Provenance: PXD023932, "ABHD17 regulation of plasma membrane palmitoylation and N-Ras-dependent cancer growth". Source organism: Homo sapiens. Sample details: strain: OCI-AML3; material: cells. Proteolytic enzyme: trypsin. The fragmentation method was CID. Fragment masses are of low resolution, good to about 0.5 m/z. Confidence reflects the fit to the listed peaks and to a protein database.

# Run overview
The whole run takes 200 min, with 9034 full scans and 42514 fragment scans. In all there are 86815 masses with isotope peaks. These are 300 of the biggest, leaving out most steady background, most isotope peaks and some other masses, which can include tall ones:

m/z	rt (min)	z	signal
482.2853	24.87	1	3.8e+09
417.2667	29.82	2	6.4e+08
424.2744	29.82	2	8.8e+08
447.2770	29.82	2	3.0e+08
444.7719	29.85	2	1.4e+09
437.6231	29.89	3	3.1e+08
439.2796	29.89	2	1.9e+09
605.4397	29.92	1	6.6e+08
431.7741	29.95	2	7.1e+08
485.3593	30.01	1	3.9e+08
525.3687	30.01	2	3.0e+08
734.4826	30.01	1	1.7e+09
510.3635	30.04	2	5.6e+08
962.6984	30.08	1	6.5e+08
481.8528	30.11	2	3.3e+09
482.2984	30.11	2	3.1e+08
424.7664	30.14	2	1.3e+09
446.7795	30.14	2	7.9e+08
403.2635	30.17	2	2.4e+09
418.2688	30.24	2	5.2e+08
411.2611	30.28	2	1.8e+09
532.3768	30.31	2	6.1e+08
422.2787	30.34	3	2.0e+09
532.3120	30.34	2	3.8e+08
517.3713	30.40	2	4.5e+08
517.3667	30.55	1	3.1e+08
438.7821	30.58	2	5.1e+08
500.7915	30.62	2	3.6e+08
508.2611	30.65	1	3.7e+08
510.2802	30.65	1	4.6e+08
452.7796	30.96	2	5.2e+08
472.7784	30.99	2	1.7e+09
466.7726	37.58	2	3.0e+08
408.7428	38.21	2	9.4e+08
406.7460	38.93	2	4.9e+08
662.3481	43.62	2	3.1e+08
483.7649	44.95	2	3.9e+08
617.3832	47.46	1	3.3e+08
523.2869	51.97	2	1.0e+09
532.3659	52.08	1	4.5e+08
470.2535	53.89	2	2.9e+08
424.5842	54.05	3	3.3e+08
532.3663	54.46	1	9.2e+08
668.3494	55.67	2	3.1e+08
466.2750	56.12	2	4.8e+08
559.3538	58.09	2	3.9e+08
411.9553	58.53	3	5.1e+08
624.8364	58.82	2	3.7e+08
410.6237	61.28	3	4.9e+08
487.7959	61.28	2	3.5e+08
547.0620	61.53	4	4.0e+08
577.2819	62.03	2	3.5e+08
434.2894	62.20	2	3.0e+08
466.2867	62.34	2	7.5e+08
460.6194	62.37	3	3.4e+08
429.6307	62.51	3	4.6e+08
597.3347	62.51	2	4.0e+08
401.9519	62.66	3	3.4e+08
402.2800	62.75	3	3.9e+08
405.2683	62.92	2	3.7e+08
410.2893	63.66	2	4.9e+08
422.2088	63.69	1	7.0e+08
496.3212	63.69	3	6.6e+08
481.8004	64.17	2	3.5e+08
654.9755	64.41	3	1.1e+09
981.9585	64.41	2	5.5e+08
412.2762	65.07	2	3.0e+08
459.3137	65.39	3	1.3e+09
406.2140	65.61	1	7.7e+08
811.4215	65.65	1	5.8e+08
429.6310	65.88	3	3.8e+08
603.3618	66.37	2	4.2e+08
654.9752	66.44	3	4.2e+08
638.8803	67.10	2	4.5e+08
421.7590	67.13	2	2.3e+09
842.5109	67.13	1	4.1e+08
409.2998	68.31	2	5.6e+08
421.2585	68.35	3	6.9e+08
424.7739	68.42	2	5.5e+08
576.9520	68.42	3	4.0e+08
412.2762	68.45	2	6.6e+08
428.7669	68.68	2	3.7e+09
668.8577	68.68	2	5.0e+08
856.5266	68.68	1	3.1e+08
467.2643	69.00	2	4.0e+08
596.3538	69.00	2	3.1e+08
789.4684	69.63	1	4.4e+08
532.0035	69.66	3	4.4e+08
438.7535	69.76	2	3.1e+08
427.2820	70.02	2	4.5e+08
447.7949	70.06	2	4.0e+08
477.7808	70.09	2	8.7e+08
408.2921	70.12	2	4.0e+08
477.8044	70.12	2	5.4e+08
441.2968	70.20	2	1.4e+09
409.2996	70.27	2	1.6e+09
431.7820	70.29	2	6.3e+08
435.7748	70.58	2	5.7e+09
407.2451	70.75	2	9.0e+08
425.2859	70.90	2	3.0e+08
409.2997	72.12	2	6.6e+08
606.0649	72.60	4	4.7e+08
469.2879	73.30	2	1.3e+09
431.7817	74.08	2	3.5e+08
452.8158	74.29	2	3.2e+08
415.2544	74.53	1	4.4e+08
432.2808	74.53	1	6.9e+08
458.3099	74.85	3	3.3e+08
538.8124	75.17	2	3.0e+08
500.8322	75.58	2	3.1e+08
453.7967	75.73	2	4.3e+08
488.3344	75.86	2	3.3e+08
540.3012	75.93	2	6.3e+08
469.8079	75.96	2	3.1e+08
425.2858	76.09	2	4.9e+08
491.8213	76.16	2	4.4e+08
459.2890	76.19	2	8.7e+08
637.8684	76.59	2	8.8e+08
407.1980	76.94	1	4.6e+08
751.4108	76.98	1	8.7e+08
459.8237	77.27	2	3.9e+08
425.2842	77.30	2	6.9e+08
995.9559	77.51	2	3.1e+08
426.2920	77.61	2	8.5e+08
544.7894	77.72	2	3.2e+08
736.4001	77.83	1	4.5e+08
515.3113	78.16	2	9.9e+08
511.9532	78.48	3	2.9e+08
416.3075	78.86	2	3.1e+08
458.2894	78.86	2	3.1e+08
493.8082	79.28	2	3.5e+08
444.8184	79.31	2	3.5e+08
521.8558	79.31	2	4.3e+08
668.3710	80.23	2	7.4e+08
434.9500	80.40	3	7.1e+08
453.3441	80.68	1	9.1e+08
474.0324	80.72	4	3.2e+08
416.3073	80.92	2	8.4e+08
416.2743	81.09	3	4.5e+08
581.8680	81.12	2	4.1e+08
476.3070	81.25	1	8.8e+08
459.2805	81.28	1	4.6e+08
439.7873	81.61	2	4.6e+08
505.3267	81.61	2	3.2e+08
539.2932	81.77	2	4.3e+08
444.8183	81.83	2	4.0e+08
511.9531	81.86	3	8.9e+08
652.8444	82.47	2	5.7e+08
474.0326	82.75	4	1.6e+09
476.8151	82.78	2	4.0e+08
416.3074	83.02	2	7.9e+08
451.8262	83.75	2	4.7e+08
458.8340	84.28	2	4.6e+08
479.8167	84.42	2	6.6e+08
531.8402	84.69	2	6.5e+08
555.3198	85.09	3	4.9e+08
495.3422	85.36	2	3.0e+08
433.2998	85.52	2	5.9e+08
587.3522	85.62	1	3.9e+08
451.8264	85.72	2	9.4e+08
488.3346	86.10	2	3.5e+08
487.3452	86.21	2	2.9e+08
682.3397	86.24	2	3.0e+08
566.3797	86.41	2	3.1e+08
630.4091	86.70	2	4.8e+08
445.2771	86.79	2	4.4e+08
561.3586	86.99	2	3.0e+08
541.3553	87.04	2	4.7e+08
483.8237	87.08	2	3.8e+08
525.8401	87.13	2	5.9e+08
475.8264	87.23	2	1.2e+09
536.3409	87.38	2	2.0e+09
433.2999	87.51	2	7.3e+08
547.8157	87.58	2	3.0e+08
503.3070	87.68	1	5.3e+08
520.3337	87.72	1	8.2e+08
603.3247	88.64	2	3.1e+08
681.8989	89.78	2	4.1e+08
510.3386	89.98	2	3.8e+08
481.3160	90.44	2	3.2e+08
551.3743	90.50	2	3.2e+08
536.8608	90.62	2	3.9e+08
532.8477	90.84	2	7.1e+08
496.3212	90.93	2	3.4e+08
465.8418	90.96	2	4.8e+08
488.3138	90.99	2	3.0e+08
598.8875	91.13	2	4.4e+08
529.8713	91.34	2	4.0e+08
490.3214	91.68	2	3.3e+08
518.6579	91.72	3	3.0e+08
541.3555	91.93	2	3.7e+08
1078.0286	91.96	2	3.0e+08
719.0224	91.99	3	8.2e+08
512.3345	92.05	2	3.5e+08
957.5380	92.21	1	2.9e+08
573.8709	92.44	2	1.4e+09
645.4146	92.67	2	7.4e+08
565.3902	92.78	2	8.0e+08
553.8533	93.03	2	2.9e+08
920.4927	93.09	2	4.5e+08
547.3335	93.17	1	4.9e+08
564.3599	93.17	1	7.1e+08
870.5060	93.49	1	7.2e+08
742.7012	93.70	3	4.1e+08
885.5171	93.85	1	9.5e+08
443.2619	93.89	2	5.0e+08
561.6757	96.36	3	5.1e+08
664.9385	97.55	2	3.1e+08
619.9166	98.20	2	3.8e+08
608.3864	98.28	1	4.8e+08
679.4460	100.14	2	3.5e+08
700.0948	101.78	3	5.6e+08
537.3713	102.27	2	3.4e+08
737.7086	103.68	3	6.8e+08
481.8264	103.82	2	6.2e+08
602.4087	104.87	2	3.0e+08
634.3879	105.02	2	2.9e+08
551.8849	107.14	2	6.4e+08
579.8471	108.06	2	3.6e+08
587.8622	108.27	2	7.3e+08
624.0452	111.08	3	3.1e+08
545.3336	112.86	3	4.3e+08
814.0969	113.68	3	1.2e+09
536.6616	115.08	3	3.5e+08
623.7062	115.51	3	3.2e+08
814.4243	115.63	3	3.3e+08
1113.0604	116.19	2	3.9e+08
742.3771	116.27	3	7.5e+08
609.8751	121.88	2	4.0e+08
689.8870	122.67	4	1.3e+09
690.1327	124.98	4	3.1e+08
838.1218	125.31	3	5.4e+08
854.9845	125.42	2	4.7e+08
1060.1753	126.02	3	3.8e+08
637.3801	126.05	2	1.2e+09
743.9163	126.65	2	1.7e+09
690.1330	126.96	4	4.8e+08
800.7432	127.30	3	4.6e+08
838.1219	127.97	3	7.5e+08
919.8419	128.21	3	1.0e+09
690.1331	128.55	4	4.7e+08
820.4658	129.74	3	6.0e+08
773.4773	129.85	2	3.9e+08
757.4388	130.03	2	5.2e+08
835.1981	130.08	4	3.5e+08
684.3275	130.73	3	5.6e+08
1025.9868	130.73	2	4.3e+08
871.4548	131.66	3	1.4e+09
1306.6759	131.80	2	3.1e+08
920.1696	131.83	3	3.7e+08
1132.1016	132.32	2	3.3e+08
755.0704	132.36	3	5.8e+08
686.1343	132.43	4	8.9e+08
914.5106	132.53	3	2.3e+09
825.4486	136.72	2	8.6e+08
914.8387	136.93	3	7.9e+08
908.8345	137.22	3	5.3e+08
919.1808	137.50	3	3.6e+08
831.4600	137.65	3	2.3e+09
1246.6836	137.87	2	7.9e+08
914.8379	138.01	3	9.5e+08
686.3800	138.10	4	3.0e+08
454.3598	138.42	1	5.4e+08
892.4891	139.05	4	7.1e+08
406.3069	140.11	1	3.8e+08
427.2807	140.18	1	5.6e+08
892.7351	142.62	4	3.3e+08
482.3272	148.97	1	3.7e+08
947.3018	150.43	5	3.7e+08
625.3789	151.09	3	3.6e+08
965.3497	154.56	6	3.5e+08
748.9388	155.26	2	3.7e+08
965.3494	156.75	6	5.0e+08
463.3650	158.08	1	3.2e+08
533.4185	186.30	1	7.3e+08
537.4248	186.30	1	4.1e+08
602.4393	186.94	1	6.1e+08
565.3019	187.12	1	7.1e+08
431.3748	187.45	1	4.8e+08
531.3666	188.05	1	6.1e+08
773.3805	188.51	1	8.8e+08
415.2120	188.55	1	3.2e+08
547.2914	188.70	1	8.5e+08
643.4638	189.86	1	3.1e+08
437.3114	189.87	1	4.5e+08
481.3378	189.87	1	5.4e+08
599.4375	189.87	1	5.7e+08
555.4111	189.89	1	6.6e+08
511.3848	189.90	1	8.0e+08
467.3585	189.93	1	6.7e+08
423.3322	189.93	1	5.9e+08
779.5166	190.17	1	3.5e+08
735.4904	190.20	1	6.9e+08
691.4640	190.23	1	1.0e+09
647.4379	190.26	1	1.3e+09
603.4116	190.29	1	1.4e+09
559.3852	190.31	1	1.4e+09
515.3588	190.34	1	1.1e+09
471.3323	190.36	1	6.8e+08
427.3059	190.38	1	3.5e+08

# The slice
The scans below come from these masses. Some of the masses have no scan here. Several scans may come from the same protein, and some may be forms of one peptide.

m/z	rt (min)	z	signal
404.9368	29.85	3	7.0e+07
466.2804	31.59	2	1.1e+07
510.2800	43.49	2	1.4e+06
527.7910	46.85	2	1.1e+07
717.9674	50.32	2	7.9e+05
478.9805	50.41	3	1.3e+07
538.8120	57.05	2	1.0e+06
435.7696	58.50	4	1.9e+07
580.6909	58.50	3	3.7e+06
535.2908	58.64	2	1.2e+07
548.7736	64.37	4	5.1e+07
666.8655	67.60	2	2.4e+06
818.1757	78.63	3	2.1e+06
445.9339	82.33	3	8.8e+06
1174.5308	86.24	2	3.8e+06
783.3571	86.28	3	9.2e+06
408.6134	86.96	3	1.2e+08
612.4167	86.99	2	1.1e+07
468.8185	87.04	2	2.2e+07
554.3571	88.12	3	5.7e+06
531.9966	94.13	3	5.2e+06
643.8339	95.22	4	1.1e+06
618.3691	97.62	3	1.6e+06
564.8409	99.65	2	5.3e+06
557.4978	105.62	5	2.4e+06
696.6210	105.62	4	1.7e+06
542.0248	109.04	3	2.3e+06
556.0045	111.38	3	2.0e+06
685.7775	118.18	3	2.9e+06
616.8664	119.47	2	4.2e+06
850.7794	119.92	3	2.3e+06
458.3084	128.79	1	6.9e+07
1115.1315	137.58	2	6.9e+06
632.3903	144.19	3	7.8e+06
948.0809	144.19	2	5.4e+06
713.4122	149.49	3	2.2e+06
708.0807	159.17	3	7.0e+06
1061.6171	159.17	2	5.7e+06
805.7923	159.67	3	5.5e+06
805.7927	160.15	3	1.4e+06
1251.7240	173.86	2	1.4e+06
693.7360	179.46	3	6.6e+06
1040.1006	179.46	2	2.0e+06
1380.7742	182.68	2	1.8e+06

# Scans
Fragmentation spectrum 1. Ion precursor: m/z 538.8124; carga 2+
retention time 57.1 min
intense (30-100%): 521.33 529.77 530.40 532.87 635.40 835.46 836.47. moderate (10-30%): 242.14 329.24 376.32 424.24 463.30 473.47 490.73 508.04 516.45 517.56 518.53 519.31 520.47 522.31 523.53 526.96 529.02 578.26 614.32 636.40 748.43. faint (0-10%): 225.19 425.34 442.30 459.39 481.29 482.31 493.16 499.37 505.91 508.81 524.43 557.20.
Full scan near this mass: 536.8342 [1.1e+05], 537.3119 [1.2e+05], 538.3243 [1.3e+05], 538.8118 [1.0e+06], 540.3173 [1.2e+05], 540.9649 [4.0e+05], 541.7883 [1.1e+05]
Peptide: IQSLGDSK[+229.1629]
Confidence: 99%
Next best: none
Protein: Alanine--tRNA ligase, cytoplasmic (AARS1, P49588)
Interpreted peaks: 835.46 -> y6; 529.77 -> prec-H2O++; 635.40 -> y4; 836.47 -> y6 M+1; 463.30 -> y2; 242.14 -> b2; 748.43 -> y5; 424.24 -> b4-H2O; 636.40 -> y4 M+1; 376.32 -> y1; 578.26 -> y3; 329.24 -> b3; 614.32 -> b6; 442.30 -> b4; 225.19 -> b2-NH3; 499.37 -> b5; 481.29 -> b5-H2O

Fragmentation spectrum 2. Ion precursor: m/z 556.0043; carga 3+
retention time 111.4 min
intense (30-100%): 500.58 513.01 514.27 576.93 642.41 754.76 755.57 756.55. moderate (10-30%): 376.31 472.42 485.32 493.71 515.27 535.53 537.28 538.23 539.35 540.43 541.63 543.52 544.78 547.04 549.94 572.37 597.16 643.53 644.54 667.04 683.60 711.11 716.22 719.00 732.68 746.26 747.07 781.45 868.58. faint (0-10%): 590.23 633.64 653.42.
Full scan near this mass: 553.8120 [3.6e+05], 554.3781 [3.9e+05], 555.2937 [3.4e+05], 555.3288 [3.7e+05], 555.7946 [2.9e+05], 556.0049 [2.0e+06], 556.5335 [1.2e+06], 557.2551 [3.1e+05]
Peptide: [+229.1629]-AVLELLQRPGNAR
Confidence: 99%
Next best: none
Protein: Arf-GAP with dual PH domain-containing protein 1 (ADAP1, O75689)
Interpreted peaks: 513.01 -> y9++; 755.57 -> b5; 642.41 -> b4; 756.55 -> b5 M+1; 514.27 -> y5; 576.93 -> b8++; 643.53 -> b4 M+1; 485.32 -> a3; 711.11 -> b11++; 515.27 -> y5 M+1; 683.60 -> y12++; 868.58 -> b6

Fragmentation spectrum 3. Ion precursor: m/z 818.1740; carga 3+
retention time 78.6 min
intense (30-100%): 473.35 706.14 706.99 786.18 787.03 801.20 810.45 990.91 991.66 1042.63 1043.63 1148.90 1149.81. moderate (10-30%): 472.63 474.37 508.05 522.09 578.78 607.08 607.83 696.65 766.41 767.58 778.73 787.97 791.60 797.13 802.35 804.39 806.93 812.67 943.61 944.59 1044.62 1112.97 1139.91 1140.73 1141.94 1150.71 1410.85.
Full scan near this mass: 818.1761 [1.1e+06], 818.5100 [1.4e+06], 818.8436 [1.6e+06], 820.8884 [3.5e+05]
Peptide: [+229.1629]-K[+229.1629]IENVPTGPNNK[+229.1629]PK[+229.1629]
Confidence: 99%
Next best: none
Protein: Peptidyl-prolyl cis-trans isomerase H (PPIH, O43447)
Interpreted peaks: 706.14 -> y9++; 473.35 -> y2; 990.91 -> b12++; 1042.63 -> b5; 472.63 -> b4++ or y4++; 944.59 -> y4; 607.08 -> y7++; 522.09 -> b5++; 1139.91 -> b6; 943.61 -> b4; 1140.73 -> b6 M+1; 1410.85 -> y9; 474.37 -> y2 M+1

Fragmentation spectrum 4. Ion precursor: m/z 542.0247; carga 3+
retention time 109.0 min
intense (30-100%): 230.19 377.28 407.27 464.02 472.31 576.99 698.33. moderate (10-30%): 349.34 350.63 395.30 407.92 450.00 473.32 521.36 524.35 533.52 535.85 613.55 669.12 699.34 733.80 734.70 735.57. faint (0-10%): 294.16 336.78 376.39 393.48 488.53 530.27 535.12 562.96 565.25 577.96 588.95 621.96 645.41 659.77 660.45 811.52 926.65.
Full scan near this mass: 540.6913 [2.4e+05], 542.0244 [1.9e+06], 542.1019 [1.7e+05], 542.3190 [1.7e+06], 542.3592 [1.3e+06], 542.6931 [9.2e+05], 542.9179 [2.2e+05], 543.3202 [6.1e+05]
Peptide: [+229.1629]-K[+229.1629]ILLPEPSIR
Confidence: 99%
Next best: none
Protein: Beta-adrenergic receptor kinase 1 (GRK2, P25098)
Interpreted peaks: 576.99 -> b6++; 464.02 -> b4++; 472.31 -> y4; 407.27 -> b3++; 698.33 -> y6; 669.12 -> b8++; 350.63 -> b2++; 473.32 -> y4 M+1; 699.34 -> y6 M+1; 811.52 -> y7; 294.16 -> b1++; 926.65 -> b4

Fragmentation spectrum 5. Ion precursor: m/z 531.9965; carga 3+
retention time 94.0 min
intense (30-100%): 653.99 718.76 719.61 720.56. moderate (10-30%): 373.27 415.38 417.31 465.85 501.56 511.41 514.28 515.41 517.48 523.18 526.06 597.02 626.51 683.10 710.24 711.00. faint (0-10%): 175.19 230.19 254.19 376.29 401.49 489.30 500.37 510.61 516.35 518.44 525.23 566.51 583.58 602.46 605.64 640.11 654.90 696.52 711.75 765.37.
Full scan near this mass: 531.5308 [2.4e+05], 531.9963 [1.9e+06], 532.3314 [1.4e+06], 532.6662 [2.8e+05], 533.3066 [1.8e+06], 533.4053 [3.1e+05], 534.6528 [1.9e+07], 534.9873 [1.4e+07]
Peptide: [+229.1629]-LK[+229.1629]ETVYNLR
Confidence: 99%
Next best: none
Protein: Golgi integral membrane protein 4 (GOLIM4, O00461)
Interpreted peaks: 653.99 -> b7++; 515.41 -> b5++; 597.02 -> b6++; 415.38 -> b3++; 626.51 -> y8++; 710.24 -> b8++; 526.06 -> prec-H2O+++; 465.85 -> b4++; 765.37 -> y6; 175.19 -> y1

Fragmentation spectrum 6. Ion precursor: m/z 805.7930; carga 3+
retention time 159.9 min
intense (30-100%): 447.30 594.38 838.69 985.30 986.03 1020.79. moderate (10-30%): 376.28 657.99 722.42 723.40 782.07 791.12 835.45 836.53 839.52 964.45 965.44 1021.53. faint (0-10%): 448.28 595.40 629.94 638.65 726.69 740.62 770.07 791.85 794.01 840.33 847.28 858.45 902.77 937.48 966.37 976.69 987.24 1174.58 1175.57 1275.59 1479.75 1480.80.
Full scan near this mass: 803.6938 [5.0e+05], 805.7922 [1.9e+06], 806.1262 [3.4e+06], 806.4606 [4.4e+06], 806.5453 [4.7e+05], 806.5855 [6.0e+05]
Peptide: [+229.1629]-TYLDIEPITGFTLQFAK[+229.1629]
Confidence: 99%
Next best: none
Protein: Platelet glycoprotein 4 (CD36, P16671)
Interpreted peaks: 985.30 -> b15++; 838.69 -> b13-H2O++ or y13-H2O++; 1020.79 -> b16++; 447.30 -> y2; 594.38 -> y3; 376.28 -> y1; 964.45 -> b6; 722.42 -> y4 or b4; 965.44 -> b6 M+1; 782.07 -> b12-H2O++ or y12-H2O++; 791.12 -> y12++ or b12++; 657.99 -> b10-H2O++; 835.45 -> b5 or y5; 595.40 -> y3 M+1; 740.62 -> b11++; 1174.58 -> b8; 448.28 -> y2 M+1; 1175.57 -> b8 M+1; 726.69 -> y11++; 1479.75 -> b11; 1275.59 -> b9; 1480.80 -> b11 M+1

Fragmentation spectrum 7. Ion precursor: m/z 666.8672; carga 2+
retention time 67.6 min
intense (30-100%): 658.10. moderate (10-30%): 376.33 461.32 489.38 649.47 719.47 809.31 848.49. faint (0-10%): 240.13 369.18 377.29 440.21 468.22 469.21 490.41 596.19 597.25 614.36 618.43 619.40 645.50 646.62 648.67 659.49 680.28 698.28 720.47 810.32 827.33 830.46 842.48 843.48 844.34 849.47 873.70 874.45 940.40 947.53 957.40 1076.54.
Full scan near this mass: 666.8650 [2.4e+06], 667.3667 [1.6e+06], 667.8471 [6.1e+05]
Peptide: QQEVETELK[+229.1629]
Confidence: 99%
Next best: none
Protein: U1 small nuclear ribonucleoprotein 70 kDa (SNRNP70, P08621)
Interpreted peaks: 658.10 -> prec-H2O++; 489.38 -> y2; 376.33 -> y1; 848.49 -> y5; 719.47 -> y4; 468.22 -> b4-NH3; 618.43 -> y3; 597.25 -> b5-NH3; 369.18 -> b3-NH3; 849.47 -> y5 M+1; 720.47 -> y4 M+1; 940.40 -> b8-NH3; 947.53 -> y6; 698.28 -> b6-NH3; 490.41 -> y2 M+1; 957.40 -> b8; 827.33 -> b7-NH3; 844.34 -> b7; 1076.54 -> y7; 830.46 -> y5-H2O; 240.13 -> b2-NH3; 619.40 -> y3 M+1; 614.36 -> b5; 469.21 -> b4-NH3 M+1; 377.29 -> y1 M+1; 596.19 -> b5-H2O

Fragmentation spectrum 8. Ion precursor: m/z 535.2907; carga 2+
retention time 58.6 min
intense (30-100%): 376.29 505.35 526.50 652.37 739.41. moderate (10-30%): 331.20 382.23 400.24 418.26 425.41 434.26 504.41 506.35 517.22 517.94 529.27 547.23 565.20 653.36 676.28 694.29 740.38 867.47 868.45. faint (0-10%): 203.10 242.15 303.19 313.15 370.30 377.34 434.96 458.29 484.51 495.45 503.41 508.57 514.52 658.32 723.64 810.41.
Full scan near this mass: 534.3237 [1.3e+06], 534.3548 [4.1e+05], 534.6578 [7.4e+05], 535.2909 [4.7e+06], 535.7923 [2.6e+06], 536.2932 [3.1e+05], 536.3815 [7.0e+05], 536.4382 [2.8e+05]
Peptide: TTGASFEK[+229.1629]
Confidence: 99%
Next best: none
Protein: Secretory carrier-associated membrane protein 1 (SCAMP1, O15126)
Interpreted peaks: 526.50 -> prec-H2O++; 505.35 -> y2; 739.41 -> y4; 652.37 -> y3; 376.29 -> y1; 867.47 -> y6; 740.38 -> y4 M+1; 547.23 -> b6-H2O; 434.26 -> y6++; 425.41 -> y6-H2O++; 331.20 -> b4; 653.36 -> y3 M+1; 506.35 -> y2 M+1; 565.20 -> b6; 676.28 -> b7-H2O; 418.26 -> b5; 400.24 -> b5-H2O; 868.45 -> y6 M+1; 694.29 -> b7; 303.19 -> a4; 242.15 -> b3-H2O; 377.34 -> y1 M+1; 313.15 -> b4-H2O; 810.41 -> y5; 370.30 -> y4++; 203.10 -> b2

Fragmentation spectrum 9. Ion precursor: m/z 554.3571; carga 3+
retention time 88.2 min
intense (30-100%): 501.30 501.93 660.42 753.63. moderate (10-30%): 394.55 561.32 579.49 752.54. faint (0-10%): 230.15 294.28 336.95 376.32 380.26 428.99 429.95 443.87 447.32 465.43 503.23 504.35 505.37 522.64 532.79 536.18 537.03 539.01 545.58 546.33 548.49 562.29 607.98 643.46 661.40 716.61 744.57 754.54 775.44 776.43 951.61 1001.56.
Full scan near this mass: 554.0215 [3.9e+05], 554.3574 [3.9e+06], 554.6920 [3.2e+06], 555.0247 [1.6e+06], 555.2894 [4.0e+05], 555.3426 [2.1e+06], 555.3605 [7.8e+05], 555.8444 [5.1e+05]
Peptide: [+229.1629]-K[+229.1629]LSVDVGGAK[+229.1629]
Confidence: 99%
Next best: none
Protein: Proton-coupled zinc antiporter SLC30A5 (SLC30A5, Q8TAD4)
Interpreted peaks: 501.30 -> b5++; 660.42 -> y5; 561.32 -> y4; 579.49 -> b7++; 394.55 -> b3++; 548.49 -> prec-H2O+++; 504.35 -> y3; 775.44 -> y6; 661.40 -> y5 M+1; 443.87 -> b4++; 376.32 -> y1; 607.98 -> b8++; 562.29 -> y4 M+1; 505.37 -> y3 M+1; 447.32 -> y2; 776.43 -> y6 M+1; 1001.56 -> b5; 294.28 -> b1++

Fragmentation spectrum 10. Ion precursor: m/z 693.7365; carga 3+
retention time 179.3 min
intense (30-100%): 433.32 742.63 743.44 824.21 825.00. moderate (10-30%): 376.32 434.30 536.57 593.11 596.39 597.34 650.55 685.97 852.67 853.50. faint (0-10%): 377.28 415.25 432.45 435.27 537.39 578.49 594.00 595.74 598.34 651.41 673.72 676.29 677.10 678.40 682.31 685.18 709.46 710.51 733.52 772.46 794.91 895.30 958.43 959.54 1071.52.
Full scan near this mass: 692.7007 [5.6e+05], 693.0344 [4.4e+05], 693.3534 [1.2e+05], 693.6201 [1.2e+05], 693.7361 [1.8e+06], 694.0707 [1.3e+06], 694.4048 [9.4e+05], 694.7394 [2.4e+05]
Peptide: [+229.1629]-VTNVEWLLDALYGK[+229.1629]
Confidence: 99%
Next best: none
Protein: Apoptosis-associated speck-like protein containing a CARD (PYCARD, Q9ULZ3)
Interpreted peaks: 742.63 -> b11++; 824.21 -> b12++; 433.32 -> y2; 596.39 -> y3; 593.11 -> b8++; 852.67 -> b13++; 650.55 -> b9++; 536.57 -> b7++; 434.30 -> y2 M+1; 597.34 -> y3 M+1; 685.97 -> b10++; 376.32 -> y1; 709.46 -> y4; 958.43 -> b6; 377.28 -> y1 M+1; 772.46 -> b5; 415.25 -> y2-H2O; 710.51 -> y4 M+1; 733.52 -> b11-H2O++; 1071.52 -> b7

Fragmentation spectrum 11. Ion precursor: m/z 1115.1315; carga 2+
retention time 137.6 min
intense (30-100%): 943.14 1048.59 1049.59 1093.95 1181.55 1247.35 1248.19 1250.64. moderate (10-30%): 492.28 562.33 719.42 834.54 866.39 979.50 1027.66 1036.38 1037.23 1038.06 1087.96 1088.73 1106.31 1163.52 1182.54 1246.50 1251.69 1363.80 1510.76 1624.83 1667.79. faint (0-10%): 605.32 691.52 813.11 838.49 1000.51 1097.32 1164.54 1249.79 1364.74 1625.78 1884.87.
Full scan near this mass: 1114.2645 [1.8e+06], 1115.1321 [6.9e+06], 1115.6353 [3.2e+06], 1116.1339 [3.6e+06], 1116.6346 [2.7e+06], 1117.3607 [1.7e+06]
Peptide: [+229.1629]-DFINFISDK[+229.1629]EWK[+229.1629]
Confidence: 99%
Next best: none
Protein: Thioredoxin-related transmembrane protein 1 (TMX1, Q9H3N1)
Interpreted peaks: 1048.59 -> y4; 943.14 -> y11++; 1181.55 -> b8; 1250.64 -> y6; 1049.59 -> y4 M+1; 866.39 -> b5; 979.50 -> b6; 1182.54 -> b8 M+1; 1106.31 -> prec-H2O++; 1667.79 -> b10; 719.42 -> b4; 1624.83 -> y9; 562.33 -> y2; 1363.80 -> y7; 1163.52 -> b8-H2O or y5; 834.54 -> b10++; 1510.76 -> y8; 492.28 -> b2; 1251.69 -> y6 M+1; 605.32 -> b3; 838.49 -> a5; 813.11 -> y9++; 1625.78 -> y9 M+1; 1884.87 -> y11; 1364.74 -> y7 M+1

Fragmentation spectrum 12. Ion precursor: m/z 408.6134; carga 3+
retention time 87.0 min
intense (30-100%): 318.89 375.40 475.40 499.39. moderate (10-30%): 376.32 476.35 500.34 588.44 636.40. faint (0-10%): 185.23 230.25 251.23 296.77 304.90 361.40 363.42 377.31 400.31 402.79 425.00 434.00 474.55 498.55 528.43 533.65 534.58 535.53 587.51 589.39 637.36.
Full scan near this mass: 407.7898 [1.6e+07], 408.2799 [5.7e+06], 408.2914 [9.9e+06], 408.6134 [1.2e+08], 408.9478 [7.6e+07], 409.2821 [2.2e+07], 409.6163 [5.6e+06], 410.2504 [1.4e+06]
Peptide: [+229.1629]-VAVHLVK[+229.1629]
Confidence: 99%
Next best: none
Protein: C-C chemokine receptor type 1 (CCR1, P32246)
Interpreted peaks: 318.89 -> b4++; 475.40 -> y2; 499.39 -> b3; 375.40 -> b5++; 376.32 -> y1; 588.44 -> y3; 476.35 -> y2 M+1; 636.40 -> b4; 500.34 -> b3 M+1; 589.39 -> y3 M+1; 425.00 -> b6++; 363.42 -> y4++; 637.36 -> b4 M+1; 377.31 -> y1 M+1; 402.79 -> prec-H2O+++; 400.31 -> b2

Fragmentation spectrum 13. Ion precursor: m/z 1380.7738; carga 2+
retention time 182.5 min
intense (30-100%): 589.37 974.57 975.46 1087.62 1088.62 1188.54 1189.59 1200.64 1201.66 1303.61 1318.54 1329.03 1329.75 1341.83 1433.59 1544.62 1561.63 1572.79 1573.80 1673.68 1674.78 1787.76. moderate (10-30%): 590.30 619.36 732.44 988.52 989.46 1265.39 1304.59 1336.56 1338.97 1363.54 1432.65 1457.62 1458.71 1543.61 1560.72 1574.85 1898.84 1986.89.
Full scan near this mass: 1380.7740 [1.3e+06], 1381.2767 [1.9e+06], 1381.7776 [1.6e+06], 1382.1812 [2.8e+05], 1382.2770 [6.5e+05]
Peptide: [+229.1629]-IIYLNQLLQEDSLNVADLTSLR
Confidence: 90%
Next best: none
Protein: Proteasome activator complex subunit 2 (PSME2, Q9UL46)
Interpreted peaks: 1188.54 -> y11; 1189.59 -> y11 M+1; 589.37 -> y5; 1572.79 -> b11; 1674.78 -> y15 M+1; 1200.64 -> b8; 1673.68 -> y15; 1087.62 -> b7; 974.57 -> b6; 1303.61 -> y12; 1544.62 -> y14-NH3 M+1; 732.44 -> b4; 1543.61 -> y14-NH3; 1432.65 -> y13; 1304.59 -> y12 M+1; 619.36 -> b3; 1457.62 -> b10; 988.52 -> y9; 1458.71 -> b10 M+1; 590.30 -> y5 M+1; 1560.72 -> y14

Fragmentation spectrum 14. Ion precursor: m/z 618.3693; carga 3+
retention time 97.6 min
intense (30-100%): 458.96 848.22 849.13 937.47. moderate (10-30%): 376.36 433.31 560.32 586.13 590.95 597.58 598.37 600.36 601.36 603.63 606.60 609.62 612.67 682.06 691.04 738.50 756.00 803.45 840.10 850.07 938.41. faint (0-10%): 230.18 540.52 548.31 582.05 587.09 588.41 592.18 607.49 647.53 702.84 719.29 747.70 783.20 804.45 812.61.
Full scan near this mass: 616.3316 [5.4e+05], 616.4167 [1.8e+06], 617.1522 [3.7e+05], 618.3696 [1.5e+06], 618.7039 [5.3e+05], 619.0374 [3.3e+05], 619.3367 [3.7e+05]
Peptide: [+229.1629]-IK[+229.1629]TDYTLSIANR
Confidence: 99%
Next best: none
Protein: Serpin B12 (SERPINB12, Q96P63)
Interpreted peaks: 458.96 -> b4++; 937.47 -> y8; 612.67 -> prec-H2O+++; 691.04 -> b8++; 840.10 -> b11++; 682.06 -> b8-H2O++; 938.41 -> y8 M+1; 590.95 -> b6++; 756.00 -> y11++; 738.50 -> b9-H2O++; 560.32 -> y5; 783.20 -> b10++; 747.70 -> b9++; 647.53 -> b7++; 582.05 -> b6-H2O++; 540.52 -> b5++

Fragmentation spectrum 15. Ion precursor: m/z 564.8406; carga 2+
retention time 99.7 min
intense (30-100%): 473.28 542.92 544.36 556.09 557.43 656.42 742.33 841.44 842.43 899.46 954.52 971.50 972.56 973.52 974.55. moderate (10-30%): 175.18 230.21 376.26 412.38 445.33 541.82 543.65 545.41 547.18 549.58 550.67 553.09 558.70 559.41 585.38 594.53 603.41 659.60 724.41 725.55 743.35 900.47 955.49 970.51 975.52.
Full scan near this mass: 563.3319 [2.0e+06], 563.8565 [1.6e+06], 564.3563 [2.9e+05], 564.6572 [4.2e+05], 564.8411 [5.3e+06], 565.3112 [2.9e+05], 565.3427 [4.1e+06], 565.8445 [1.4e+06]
Peptide: [+229.1629]-GWAPTVLR
Confidence: 99%
Next best: none
Protein: Mitochondrial glutathione transporter SLC25A40 (SLC25A40, Q8TBP6)
Interpreted peaks: 556.09 -> prec-H2O++; 544.36 -> b3; 841.44 -> b6; 954.52 -> b7; 842.43 -> y7; 656.42 -> y6; 742.33 -> b5; 473.28 -> b2; 585.38 -> y5; 955.49 -> b7 M+1; 175.18 -> y1; 724.41 -> b5-H2O; 545.41 -> b3 M+1; 743.35 -> b5 M+1; 445.33 -> a2

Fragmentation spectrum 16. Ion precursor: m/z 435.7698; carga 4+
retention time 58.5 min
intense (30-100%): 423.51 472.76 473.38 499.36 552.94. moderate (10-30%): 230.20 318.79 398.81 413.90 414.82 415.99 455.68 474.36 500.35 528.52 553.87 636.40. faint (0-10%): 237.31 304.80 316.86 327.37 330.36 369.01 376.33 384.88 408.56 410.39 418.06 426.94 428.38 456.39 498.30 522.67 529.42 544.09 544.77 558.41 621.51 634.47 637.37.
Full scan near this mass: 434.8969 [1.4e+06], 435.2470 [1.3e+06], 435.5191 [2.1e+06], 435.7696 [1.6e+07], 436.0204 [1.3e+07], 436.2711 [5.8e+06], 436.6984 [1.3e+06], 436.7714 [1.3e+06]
Peptide: [+229.1629]-VVAHC[+57.0215]NK[+229.1629]PK[+229.1629]
Confidence: 99%
Next best: none
Protein: Diacylglycerol lipase-beta (DAGLB, Q8NCG7)
Interpreted peaks: 552.94 -> y5++; 423.51 -> b7+++; 473.38 -> y2; 499.36 -> b3; 472.76 -> y4++; 414.82 -> y6+++; 318.79 -> b4++; 474.36 -> y2 M+1; 455.68 -> b6++ or b8+++; 398.81 -> b5++; 636.40 -> b4; 500.35 -> b3 M+1; 428.38 -> b2; 376.33 -> y1; 621.51 -> y6++; 410.39 -> b2-H2O; 637.37 -> b4 M+1; 634.47 -> b7++

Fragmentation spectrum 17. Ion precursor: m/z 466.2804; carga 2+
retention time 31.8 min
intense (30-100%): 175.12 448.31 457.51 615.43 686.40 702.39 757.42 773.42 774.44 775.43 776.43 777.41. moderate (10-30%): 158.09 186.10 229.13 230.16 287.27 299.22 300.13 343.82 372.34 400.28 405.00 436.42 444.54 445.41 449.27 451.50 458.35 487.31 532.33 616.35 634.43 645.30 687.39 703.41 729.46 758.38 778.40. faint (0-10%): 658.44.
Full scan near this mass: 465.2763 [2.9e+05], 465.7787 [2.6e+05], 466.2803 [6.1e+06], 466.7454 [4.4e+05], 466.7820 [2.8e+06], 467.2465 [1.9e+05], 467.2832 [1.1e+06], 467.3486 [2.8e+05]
Peptide: [+229.1629]-GISQAAR
Confidence: 99%
Next best: none
Protein: Diacylglycerol lipase-beta (DAGLB, Q8NCG7)
Interpreted peaks: 757.42 -> b6; 686.40 -> b5; 457.51 -> prec-H2O++; 615.43 -> b4; 175.12 -> y1; 758.38 -> b6 M+1; 687.39 -> b5 M+1; 400.28 -> b2; 532.33 -> y5; 299.22 -> y3-H2O; 158.09 -> y1-NH3; 487.31 -> b3; 616.35 -> b4 M+1; 372.34 -> a2; 229.13 -> y2-NH3; 287.27 -> b1; 645.30 -> y6; 729.46 -> a6; 658.44 -> a5

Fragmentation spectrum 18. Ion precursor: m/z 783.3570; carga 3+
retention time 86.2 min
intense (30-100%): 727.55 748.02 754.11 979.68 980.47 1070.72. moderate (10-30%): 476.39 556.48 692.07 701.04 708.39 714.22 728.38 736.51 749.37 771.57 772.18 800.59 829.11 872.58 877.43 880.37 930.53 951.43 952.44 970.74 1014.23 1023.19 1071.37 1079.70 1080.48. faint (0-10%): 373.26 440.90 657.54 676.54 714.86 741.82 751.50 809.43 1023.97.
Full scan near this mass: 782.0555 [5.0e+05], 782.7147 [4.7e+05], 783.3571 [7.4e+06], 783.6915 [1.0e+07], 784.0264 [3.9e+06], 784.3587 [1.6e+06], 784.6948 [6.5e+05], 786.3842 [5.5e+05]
Peptide: [+229.1629]-GGSYSQAAC[+57.0215]SDSAQGSDVSLTA
Confidence: 90%
Next best: none
Protein: HLA class I histocompatibility antigen, B alpha chain (HLA-B, P01889)
Interpreted peaks: 979.68 -> b18++; 1070.72 -> b20-H2O++; 727.55 -> b13-H2O++; 829.11 -> b15++; 701.04 -> b12++; 951.43 -> b8; 1079.70 -> b20++; 1023.19 -> b19++; 749.37 -> y8; 800.59 -> b14++; 736.51 -> b13++; 692.07 -> y7 or b12-H2O++; 952.44 -> b8 M+1; 880.37 -> b7; 872.58 -> b16++; 877.43 -> y9; 809.43 -> b6; 657.54 -> b11++; 373.26 -> y4-H2O

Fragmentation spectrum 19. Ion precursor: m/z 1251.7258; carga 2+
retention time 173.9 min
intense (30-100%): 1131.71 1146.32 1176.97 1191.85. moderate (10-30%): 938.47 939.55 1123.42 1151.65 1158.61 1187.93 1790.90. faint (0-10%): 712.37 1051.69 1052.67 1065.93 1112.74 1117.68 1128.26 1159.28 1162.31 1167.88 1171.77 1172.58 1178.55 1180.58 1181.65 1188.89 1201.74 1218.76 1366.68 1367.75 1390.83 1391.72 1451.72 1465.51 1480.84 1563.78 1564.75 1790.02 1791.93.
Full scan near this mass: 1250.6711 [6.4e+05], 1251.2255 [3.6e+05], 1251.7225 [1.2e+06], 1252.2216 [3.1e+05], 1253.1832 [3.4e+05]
Peptide: [+229.1629]-AAPENPGGVLSVELPGLLAQLAR isolated at M+1
Confidence: 80%
Next best: none
Protein: a variant or close relative of Extended synaptotagmin-2 (ESYT2, A0FGR8), if the peptide is right
Interpreted peaks: 938.47 -> y9; 1051.69 -> y10; 1180.58 -> y11; 712.37 -> b5; 1790.02 -> y18; 1181.65 -> y11 M+1; 1052.67 -> y10 M+1; 1366.68 -> y13; 1367.75 -> y13 M+1; 1117.68 -> b10-H2O; 1563.78 -> b14

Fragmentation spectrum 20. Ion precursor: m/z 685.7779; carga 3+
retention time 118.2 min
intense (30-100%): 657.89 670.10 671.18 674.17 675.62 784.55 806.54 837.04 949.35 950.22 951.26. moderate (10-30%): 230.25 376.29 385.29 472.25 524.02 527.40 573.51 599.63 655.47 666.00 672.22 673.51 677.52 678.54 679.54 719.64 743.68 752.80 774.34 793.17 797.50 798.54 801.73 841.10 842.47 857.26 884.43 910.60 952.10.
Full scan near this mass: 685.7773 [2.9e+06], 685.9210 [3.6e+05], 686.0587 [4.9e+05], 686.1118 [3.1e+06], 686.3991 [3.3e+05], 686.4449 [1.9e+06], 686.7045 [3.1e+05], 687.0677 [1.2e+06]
Peptide: [+229.1629]-LQVNLLVK[+229.1629]PSEK[+229.1629]
Confidence: 99%
Next best: none
Protein: Platelet glycoprotein 4 (CD36, P16671)
Interpreted peaks: 524.02 -> y5++; 793.17 -> y10++; 743.68 -> y9++; 797.50 -> b5; 857.26 -> y11++; 376.29 -> y1; 573.51 -> y6++; 910.60 -> b6

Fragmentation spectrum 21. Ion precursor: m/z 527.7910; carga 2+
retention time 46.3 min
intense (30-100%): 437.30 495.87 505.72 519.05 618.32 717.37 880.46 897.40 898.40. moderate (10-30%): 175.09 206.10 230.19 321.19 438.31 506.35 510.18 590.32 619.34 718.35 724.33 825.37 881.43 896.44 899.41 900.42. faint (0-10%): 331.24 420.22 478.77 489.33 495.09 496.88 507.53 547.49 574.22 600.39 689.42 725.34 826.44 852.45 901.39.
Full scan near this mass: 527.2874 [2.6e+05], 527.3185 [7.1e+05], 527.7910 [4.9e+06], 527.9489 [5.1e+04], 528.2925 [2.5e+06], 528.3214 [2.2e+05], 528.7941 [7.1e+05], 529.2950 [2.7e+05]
Peptide: [+229.1629]-TGTEVYR
Confidence: 98%
Next best: none
Protein: Platelet glycoprotein 4 (CD36, P16671)
Interpreted peaks: 618.32 -> b4; 519.05 -> prec-H2O++; 717.37 -> b5; 437.30 -> y3; 880.46 -> b6; 718.35 -> b5 M+1; 619.34 -> b4 M+1; 724.33 -> y6; 175.09 -> y1; 321.19 -> y2-NH3; 881.43 -> b6 M+1; 590.32 -> a4; 438.31 -> y3 M+1; 725.34 -> y6 M+1; 852.45 -> a6; 689.42 -> a5; 489.33 -> b3; 331.24 -> b1; 600.39 -> b4-H2O; 420.22 -> y3-NH3

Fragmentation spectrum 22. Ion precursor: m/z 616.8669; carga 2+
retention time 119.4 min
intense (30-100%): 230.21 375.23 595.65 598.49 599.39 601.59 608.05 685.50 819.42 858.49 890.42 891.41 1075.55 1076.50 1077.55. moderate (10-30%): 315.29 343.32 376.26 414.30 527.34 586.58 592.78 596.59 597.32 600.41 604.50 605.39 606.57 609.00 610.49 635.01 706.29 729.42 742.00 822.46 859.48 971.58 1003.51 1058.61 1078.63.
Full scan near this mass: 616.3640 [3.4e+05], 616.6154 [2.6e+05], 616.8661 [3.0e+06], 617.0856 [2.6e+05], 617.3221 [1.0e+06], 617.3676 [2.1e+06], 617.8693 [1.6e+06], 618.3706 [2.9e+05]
Peptide: [+229.1629]-LALAMELSR
Confidence: 99%
Next best: none
Protein: Bcl-2-like protein 12 (BCL2L12, Q9HB09)
Interpreted peaks: 858.49 -> b6; 890.42 -> y8; 608.05 -> prec-H2O++; 598.49 -> b4; 375.23 -> y3; 819.42 -> y7; 891.41 -> y8 M+1; 343.32 -> b1; 859.48 -> b6 M+1; 971.58 -> b7; 527.34 -> b3; 414.30 -> b2; 706.29 -> y6; 729.42 -> b5; 1058.61 -> b8; 315.29 -> a1

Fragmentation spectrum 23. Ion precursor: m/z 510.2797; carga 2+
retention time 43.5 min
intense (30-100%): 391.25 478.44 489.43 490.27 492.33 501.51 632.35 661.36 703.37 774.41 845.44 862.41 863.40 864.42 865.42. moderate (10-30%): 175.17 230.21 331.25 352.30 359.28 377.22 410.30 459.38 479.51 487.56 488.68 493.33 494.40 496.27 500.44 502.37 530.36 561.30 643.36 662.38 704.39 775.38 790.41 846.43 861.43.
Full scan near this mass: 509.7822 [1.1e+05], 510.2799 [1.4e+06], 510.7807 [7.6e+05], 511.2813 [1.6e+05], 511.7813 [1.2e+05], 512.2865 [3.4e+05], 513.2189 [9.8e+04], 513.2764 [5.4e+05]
Peptide: [+229.1629]-EMAAAAAR
Confidence: 99%
Next best: none
Protein: Tyrosine-protein kinase Fes/Fps (FES, P07332)
Interpreted peaks: 501.51 -> prec-H2O++; 774.41 -> b6; 703.37 -> b5; 845.44 -> b7; 661.36 -> y7; 632.35 -> b4; 359.28 -> b1; 175.17 -> y1; 230.21 -> y5++; 643.36 -> y7-H2O; 775.38 -> b6 M+1; 704.39 -> b5 M+1; 846.43 -> b7 M+1; 530.36 -> y6; 662.38 -> y7 M+1; 561.30 -> b3; 331.25 -> a1; 459.38 -> y5

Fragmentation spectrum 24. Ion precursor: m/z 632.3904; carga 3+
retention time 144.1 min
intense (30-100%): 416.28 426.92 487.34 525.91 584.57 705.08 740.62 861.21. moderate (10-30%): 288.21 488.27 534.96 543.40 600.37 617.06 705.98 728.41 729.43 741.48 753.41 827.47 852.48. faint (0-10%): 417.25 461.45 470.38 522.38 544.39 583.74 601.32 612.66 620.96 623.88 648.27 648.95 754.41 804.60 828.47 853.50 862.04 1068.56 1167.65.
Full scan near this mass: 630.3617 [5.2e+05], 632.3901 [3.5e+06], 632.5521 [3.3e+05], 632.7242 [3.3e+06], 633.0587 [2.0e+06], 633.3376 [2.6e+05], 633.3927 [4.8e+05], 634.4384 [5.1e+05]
Peptide: [+229.1629]-ITVPLVSEVQIAQLR
Confidence: 99%
Next best: none
Protein: Extended synaptotagmin-2 (ESYT2, A0FGR8)
Interpreted peaks: 705.08 -> b11++; 740.62 -> b12++; 584.57 -> b9++; 861.21 -> b14++; 487.34 -> y4; 426.92 -> b6++; 416.28 -> y3; 525.91 -> b8-H2O++; 728.41 -> y6; 600.37 -> y5; 852.48 -> b6; 534.96 -> b8++; 753.41 -> b5; 827.47 -> y7; 288.21 -> y2; 543.40 -> b3; 729.43 -> y6 M+1; 488.27 -> y4 M+1; 648.27 -> b10++; 461.45 -> b7-H2O++; 417.25 -> y3 M+1; 601.32 -> y5 M+1; 853.50 -> b6 M+1; 828.47 -> y7 M+1; 804.60 -> b13++; 522.38 -> y9++; 754.41 -> b5 M+1; 1068.56 -> b8; 1167.65 -> b9; 544.39 -> b3 M+1

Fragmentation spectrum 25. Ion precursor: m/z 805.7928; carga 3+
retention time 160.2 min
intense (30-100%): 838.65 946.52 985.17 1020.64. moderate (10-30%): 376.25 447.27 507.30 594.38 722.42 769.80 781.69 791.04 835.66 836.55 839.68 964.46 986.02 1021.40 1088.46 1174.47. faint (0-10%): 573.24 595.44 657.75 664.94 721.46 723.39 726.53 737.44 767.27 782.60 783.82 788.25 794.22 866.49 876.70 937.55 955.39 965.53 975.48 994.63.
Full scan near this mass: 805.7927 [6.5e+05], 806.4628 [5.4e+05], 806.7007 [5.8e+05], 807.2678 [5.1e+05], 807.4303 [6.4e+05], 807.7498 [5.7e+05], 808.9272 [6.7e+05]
The same precursor as scan 6 and at about the same time. Shared peaks include scan 6's b6, b15++, b16++, y1, y2, y3 and y11++.
Peptide: [+229.1629]-TYLDIEPITGFTLQFAK[+229.1629]
Confidence: 90%
Next best: none
Protein: Platelet glycoprotein 4 (CD36, P16671)
Interpreted peaks: 985.17 -> b15++; 838.65 -> b13-H2O++ or y13-H2O++; 1020.64 -> b16++; 946.52 -> b6-H2O; 447.27 -> y2; 376.25 -> y1; 964.46 -> b6; 594.38 -> y3; 722.42 -> y4 or b4; 791.04 -> y12++ or b12++; 657.75 -> b10-H2O++; 726.53 -> y11++; 965.53 -> b6 M+1; 595.44 -> y3 M+1

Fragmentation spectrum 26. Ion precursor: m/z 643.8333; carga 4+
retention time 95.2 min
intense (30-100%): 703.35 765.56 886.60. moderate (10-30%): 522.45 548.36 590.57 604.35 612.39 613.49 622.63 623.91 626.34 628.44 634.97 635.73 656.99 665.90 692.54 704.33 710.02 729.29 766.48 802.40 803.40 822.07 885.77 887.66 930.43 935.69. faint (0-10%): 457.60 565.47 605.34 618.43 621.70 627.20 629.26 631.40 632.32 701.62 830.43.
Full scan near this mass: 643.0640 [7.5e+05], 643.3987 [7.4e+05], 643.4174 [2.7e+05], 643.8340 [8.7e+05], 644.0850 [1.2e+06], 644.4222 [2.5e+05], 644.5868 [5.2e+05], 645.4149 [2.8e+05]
Peptide: [+229.1629]-YQQHQESLSAQLQVVYEHR
Confidence: 99%
Next best: none
Protein: Golgi integral membrane protein 4 (GOLIM4, O00461)
Interpreted peaks: 765.56 -> y13++ or b11++; 703.35 -> y5; 604.35 -> y4; 822.07 -> b12++; 802.40 -> y6; 704.33 -> y5 M+1; 522.45 -> b6++ or y8++; 803.40 -> y6 M+1; 935.69 -> b14++; 930.43 -> y7; 631.40 -> b3-H2O; 605.34 -> y4 M+1; 701.62 -> b10++

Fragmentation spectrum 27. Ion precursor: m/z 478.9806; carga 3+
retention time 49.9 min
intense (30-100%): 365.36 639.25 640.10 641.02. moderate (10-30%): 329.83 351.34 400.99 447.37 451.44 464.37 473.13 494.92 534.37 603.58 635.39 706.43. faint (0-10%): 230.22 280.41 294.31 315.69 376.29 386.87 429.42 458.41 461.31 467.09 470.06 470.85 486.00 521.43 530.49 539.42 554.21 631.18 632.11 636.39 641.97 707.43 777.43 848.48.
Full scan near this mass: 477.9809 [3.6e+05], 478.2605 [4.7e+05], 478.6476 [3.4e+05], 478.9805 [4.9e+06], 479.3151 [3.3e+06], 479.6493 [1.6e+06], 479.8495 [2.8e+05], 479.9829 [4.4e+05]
Peptide: [+229.1629]-K[+229.1629]AAATSAK[+229.1629]
Confidence: 99%
Next best: none
Protein: Nucleolin (NCL, P19338)
Interpreted peaks: 365.36 -> b3++; 400.99 -> b4++; 473.13 -> prec-H2O+++; 451.44 -> b5++; 635.39 -> y4; 534.37 -> y3; 329.83 -> b2++; 447.37 -> y2; 706.43 -> y5; 494.92 -> b6++; 376.29 -> y1; 294.31 -> b1++; 530.49 -> b7++; 636.39 -> y4 M+1; 707.43 -> y5 M+1; 777.43 -> y6; 848.48 -> y7; 521.43 -> b7-H2O++; 486.00 -> b6-H2O++

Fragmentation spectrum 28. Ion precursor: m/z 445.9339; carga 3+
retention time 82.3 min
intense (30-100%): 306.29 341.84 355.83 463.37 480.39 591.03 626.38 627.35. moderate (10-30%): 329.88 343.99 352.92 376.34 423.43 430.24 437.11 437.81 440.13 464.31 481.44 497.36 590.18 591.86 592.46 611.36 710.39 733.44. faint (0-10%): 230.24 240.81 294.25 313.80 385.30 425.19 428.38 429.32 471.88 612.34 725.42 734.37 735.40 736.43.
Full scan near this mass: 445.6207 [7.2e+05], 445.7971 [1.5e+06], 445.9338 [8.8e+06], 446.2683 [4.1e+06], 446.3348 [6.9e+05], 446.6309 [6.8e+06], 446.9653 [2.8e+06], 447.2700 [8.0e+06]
Peptide: [+229.1629]-IHMVYSK[+229.1629]
Confidence: 99%
Next best: none
Protein: U1 small nuclear ribonucleoprotein 70 kDa (SNRNP70, P08621)
Interpreted peaks: 626.38 -> y3; 355.83 -> b4++; 306.29 -> b3++; 463.37 -> y2; 480.39 -> b2; 627.35 -> y3 M+1; 611.36 -> b3; 376.34 -> y1; 440.13 -> prec-H2O+++; 481.44 -> b2 M+1; 710.39 -> b4; 497.36 -> y6++; 464.31 -> y2 M+1; 725.42 -> y4; 313.80 -> y3++; 471.88 -> b6-H2O++; 428.38 -> b5-H2O++; 612.34 -> b3 M+1; 240.81 -> b2++

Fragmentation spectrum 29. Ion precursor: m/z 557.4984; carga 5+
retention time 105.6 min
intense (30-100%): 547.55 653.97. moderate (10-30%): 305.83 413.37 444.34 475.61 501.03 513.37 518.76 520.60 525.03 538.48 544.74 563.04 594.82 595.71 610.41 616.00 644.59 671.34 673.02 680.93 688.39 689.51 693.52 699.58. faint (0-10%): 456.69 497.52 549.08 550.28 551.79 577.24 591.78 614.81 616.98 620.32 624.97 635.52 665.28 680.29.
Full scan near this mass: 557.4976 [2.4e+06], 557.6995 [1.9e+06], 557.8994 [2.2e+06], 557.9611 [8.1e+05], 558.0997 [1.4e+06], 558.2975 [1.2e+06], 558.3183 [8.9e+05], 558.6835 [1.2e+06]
Peptide: [+229.1629]-TLPFHSVIYHEDDINYPHK[+229.1629]
Confidence: 99%
Next best: none
Protein: Disintegrin and metalloproteinase domain-containing protein 10 (ADAM10, O14672)
Interpreted peaks: 653.97 -> y14+++; 688.39 -> b4; 444.34 -> b2; 610.41 -> y3; 513.37 -> y2; 689.51 -> b4 M+1; 644.59 -> b9++; 413.37 -> b5++; 563.04 -> b8++; 680.29 -> y9++; 635.52 -> b9-H2O++; 624.97 -> y13+++

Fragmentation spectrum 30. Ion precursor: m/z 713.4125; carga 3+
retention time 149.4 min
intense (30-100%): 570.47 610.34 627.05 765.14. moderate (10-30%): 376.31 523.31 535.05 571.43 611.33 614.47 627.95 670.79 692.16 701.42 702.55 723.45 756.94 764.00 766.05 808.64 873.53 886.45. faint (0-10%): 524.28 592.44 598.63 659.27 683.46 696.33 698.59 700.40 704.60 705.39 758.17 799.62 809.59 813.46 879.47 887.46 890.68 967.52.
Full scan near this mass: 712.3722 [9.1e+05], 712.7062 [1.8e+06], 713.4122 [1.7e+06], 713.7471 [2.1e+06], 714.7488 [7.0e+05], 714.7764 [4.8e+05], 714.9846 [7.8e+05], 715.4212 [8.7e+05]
Peptide: [+229.1629]-LPETIDLGALYLSM[+15.9949]K[+229.1629]
Confidence: 90%
Next best: none
Protein: Pleckstrin (PLEK, P08567)
Interpreted peaks: 627.05 -> b10++; 570.47 -> b9++; 765.14 -> b12++; 610.34 -> y3; 535.05 -> b8++; 808.64 -> b13++; 376.31 -> y1; 523.31 -> y2; 886.45 -> y5; 611.33 -> y3 M+1; 723.45 -> y4; 524.28 -> y2 M+1; 887.46 -> y5 M+1; 799.62 -> b13-H2O++; 592.44 -> y3-H2O

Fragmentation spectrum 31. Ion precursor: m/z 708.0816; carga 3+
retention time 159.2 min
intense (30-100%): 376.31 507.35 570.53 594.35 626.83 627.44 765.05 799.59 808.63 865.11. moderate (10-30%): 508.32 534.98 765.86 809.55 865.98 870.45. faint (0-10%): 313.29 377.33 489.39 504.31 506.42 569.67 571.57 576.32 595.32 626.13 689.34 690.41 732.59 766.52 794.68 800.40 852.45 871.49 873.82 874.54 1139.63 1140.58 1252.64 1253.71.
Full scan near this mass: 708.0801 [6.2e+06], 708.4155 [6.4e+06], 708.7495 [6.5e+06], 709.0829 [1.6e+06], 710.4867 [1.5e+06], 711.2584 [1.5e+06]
Compared with scan 30, the neutral mass is about 15.99 Da lighter. The peaks in common include scan 30's b8++, b9++, b10++, b12++, b13++ and y1. Shifted by that mass: that scan's y2 to 507.35, y3 to 594.35, y5 to 870.45.
Peptide: [+229.1629]-LPETIDLGALYLSMK[+229.1629]
Confidence: 90%
Next best: none
Protein: Pleckstrin (PLEK, P08567)
Interpreted peaks: 765.05 -> b12++; 808.63 -> b13++; 570.53 -> b9++; 865.11 -> b14-H2O++; 799.59 -> b13-H2O++; 376.31 -> y1; 626.83 -> b10++; 594.35 -> y3; 507.35 -> y2; 534.98 -> b8++; 870.45 -> y5; 508.32 -> y2 M+1; 595.32 -> y3 M+1; 1139.63 -> b9; 377.33 -> y1 M+1; 506.42 -> b7++; 689.34 -> y4-H2O; 576.32 -> y3-H2O; 871.49 -> y5 M+1; 1252.64 -> b10; 489.39 -> y2-H2O; 1140.58 -> b9 M+1; 852.45 -> y5-H2O; 1253.71 -> b10 M+1

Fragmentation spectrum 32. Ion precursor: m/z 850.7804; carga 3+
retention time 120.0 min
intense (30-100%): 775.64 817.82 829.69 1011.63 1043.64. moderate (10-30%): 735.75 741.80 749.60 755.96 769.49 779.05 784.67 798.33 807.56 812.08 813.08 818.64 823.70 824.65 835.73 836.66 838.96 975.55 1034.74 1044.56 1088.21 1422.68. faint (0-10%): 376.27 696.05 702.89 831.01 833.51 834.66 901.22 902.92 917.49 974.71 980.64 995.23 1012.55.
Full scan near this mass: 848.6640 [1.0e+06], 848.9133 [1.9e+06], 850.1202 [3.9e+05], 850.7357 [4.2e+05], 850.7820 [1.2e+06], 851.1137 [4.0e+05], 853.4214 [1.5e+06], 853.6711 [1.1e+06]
Peptide: no peptide assigned

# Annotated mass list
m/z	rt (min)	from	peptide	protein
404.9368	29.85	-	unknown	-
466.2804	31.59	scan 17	[+229.1629]-GISQAAR	DAGLB
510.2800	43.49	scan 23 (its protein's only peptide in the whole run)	[+229.1629]-EMAAAAAR	FES (rests on one peptide)
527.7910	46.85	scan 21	[+229.1629]-TGTEVYR	CD36
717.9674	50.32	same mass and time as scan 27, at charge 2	[+229.1629]-K[+229.1629]AAATSAK[+229.1629]	NCL
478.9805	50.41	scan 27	[+229.1629]-K[+229.1629]AAATSAK[+229.1629]	NCL
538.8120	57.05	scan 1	IQSLGDSK[+229.1629]	AARS1
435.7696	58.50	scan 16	[+229.1629]-VVAHC[+57.0215]NK[+229.1629]PK[+229.1629]	DAGLB
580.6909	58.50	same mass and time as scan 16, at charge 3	[+229.1629]-VVAHC[+57.0215]NK[+229.1629]PK[+229.1629]	DAGLB
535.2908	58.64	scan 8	TTGASFEK[+229.1629]	SCAMP1
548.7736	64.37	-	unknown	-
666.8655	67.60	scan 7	QQEVETELK[+229.1629]	SNRNP70
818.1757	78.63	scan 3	[+229.1629]-K[+229.1629]IENVPTGPNNK[+229.1629]PK[+229.1629]	PPIH
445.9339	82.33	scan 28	[+229.1629]-IHMVYSK[+229.1629]	SNRNP70
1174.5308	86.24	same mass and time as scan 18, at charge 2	[+229.1629]-GGSYSQAAC[+57.0215]SDSAQGSDVSLTA	HLA-B
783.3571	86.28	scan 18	[+229.1629]-GGSYSQAAC[+57.0215]SDSAQGSDVSLTA	HLA-B
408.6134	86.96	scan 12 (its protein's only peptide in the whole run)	[+229.1629]-VAVHLVK[+229.1629]	CCR1 (rests on one peptide)
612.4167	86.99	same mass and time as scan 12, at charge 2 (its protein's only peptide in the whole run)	[+229.1629]-VAVHLVK[+229.1629]	CCR1 (rests on one peptide)
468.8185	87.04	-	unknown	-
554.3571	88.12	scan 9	[+229.1629]-K[+229.1629]LSVDVGGAK[+229.1629]	SLC30A5
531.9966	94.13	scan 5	[+229.1629]-LK[+229.1629]ETVYNLR	GOLIM4
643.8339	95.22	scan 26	[+229.1629]-YQQHQESLSAQLQVVYEHR	GOLIM4
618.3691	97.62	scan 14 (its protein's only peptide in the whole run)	[+229.1629]-IK[+229.1629]TDYTLSIANR	SERPINB12 (rests on one peptide)
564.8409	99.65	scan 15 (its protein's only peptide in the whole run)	[+229.1629]-GWAPTVLR	SLC25A40 (rests on one peptide)
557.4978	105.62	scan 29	[+229.1629]-TLPFHSVIYHEDDINYPHK[+229.1629]	ADAM10
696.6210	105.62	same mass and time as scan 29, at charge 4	[+229.1629]-TLPFHSVIYHEDDINYPHK[+229.1629]	ADAM10
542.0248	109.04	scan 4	[+229.1629]-K[+229.1629]ILLPEPSIR	GRK2
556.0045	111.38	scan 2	[+229.1629]-AVLELLQRPGNAR	ADAP1
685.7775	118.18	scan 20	[+229.1629]-LQVNLLVK[+229.1629]PSEK[+229.1629]	CD36
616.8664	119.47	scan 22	[+229.1629]-LALAMELSR	BCL2L12
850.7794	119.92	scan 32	unknown	-
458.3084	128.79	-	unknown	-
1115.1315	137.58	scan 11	[+229.1629]-DFINFISDK[+229.1629]EWK[+229.1629]	TMX1
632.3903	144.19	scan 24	[+229.1629]-ITVPLVSEVQIAQLR	ESYT2
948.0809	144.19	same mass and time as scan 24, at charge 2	[+229.1629]-ITVPLVSEVQIAQLR	ESYT2
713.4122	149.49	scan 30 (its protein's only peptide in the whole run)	[+229.1629]-LPETIDLGALYLSM[+15.9949]K[+229.1629]	PLEK (rests on one peptide)
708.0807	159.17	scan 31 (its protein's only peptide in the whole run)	[+229.1629]-LPETIDLGALYLSMK[+229.1629]	PLEK (rests on one peptide)
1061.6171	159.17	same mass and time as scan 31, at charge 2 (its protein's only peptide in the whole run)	[+229.1629]-LPETIDLGALYLSMK[+229.1629]	PLEK (rests on one peptide)
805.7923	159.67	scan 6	[+229.1629]-TYLDIEPITGFTLQFAK[+229.1629]	CD36
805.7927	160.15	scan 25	[+229.1629]-TYLDIEPITGFTLQFAK[+229.1629]	CD36
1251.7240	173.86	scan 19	[+229.1629]-AAPENPGGVLSVELPGLLAQLAR isolated at M+1 (uncertain)	a variant or close relative of ESYT2, if the peptide is right
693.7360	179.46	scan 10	[+229.1629]-VTNVEWLLDALYGK[+229.1629]	PYCARD
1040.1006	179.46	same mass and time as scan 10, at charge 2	[+229.1629]-VTNVEWLLDALYGK[+229.1629]	PYCARD
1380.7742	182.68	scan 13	[+229.1629]-IIYLNQLLQEDSLNVADLTSLR	PSME2

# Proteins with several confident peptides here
- Scans 5 and 26: 2 peptides of Golgi integral membrane protein 4 (GOLIM4, O00461). These scans cover residues 50-68 and 171-179 of its 696 residues.
- Scans 6, 20, 21 and 25: 3 peptides of Platelet glycoprotein 4 (CD36, P16671). These scans cover residues 57-63, 369-385 and 387-398 of its 472 residues.
- Scans 7 and 28: 2 peptides of U1 small nuclear ribonucleoprotein 70 kDa (SNRNP70, P08621). These scans cover residues 79-87 and 132-138 of its 437 residues.
- Scans 16 and 17: 2 peptides of Diacylglycerol lipase-beta (DAGLB, Q8NCG7). These scans cover residues 407-413 and 515-523 of its 672 residues.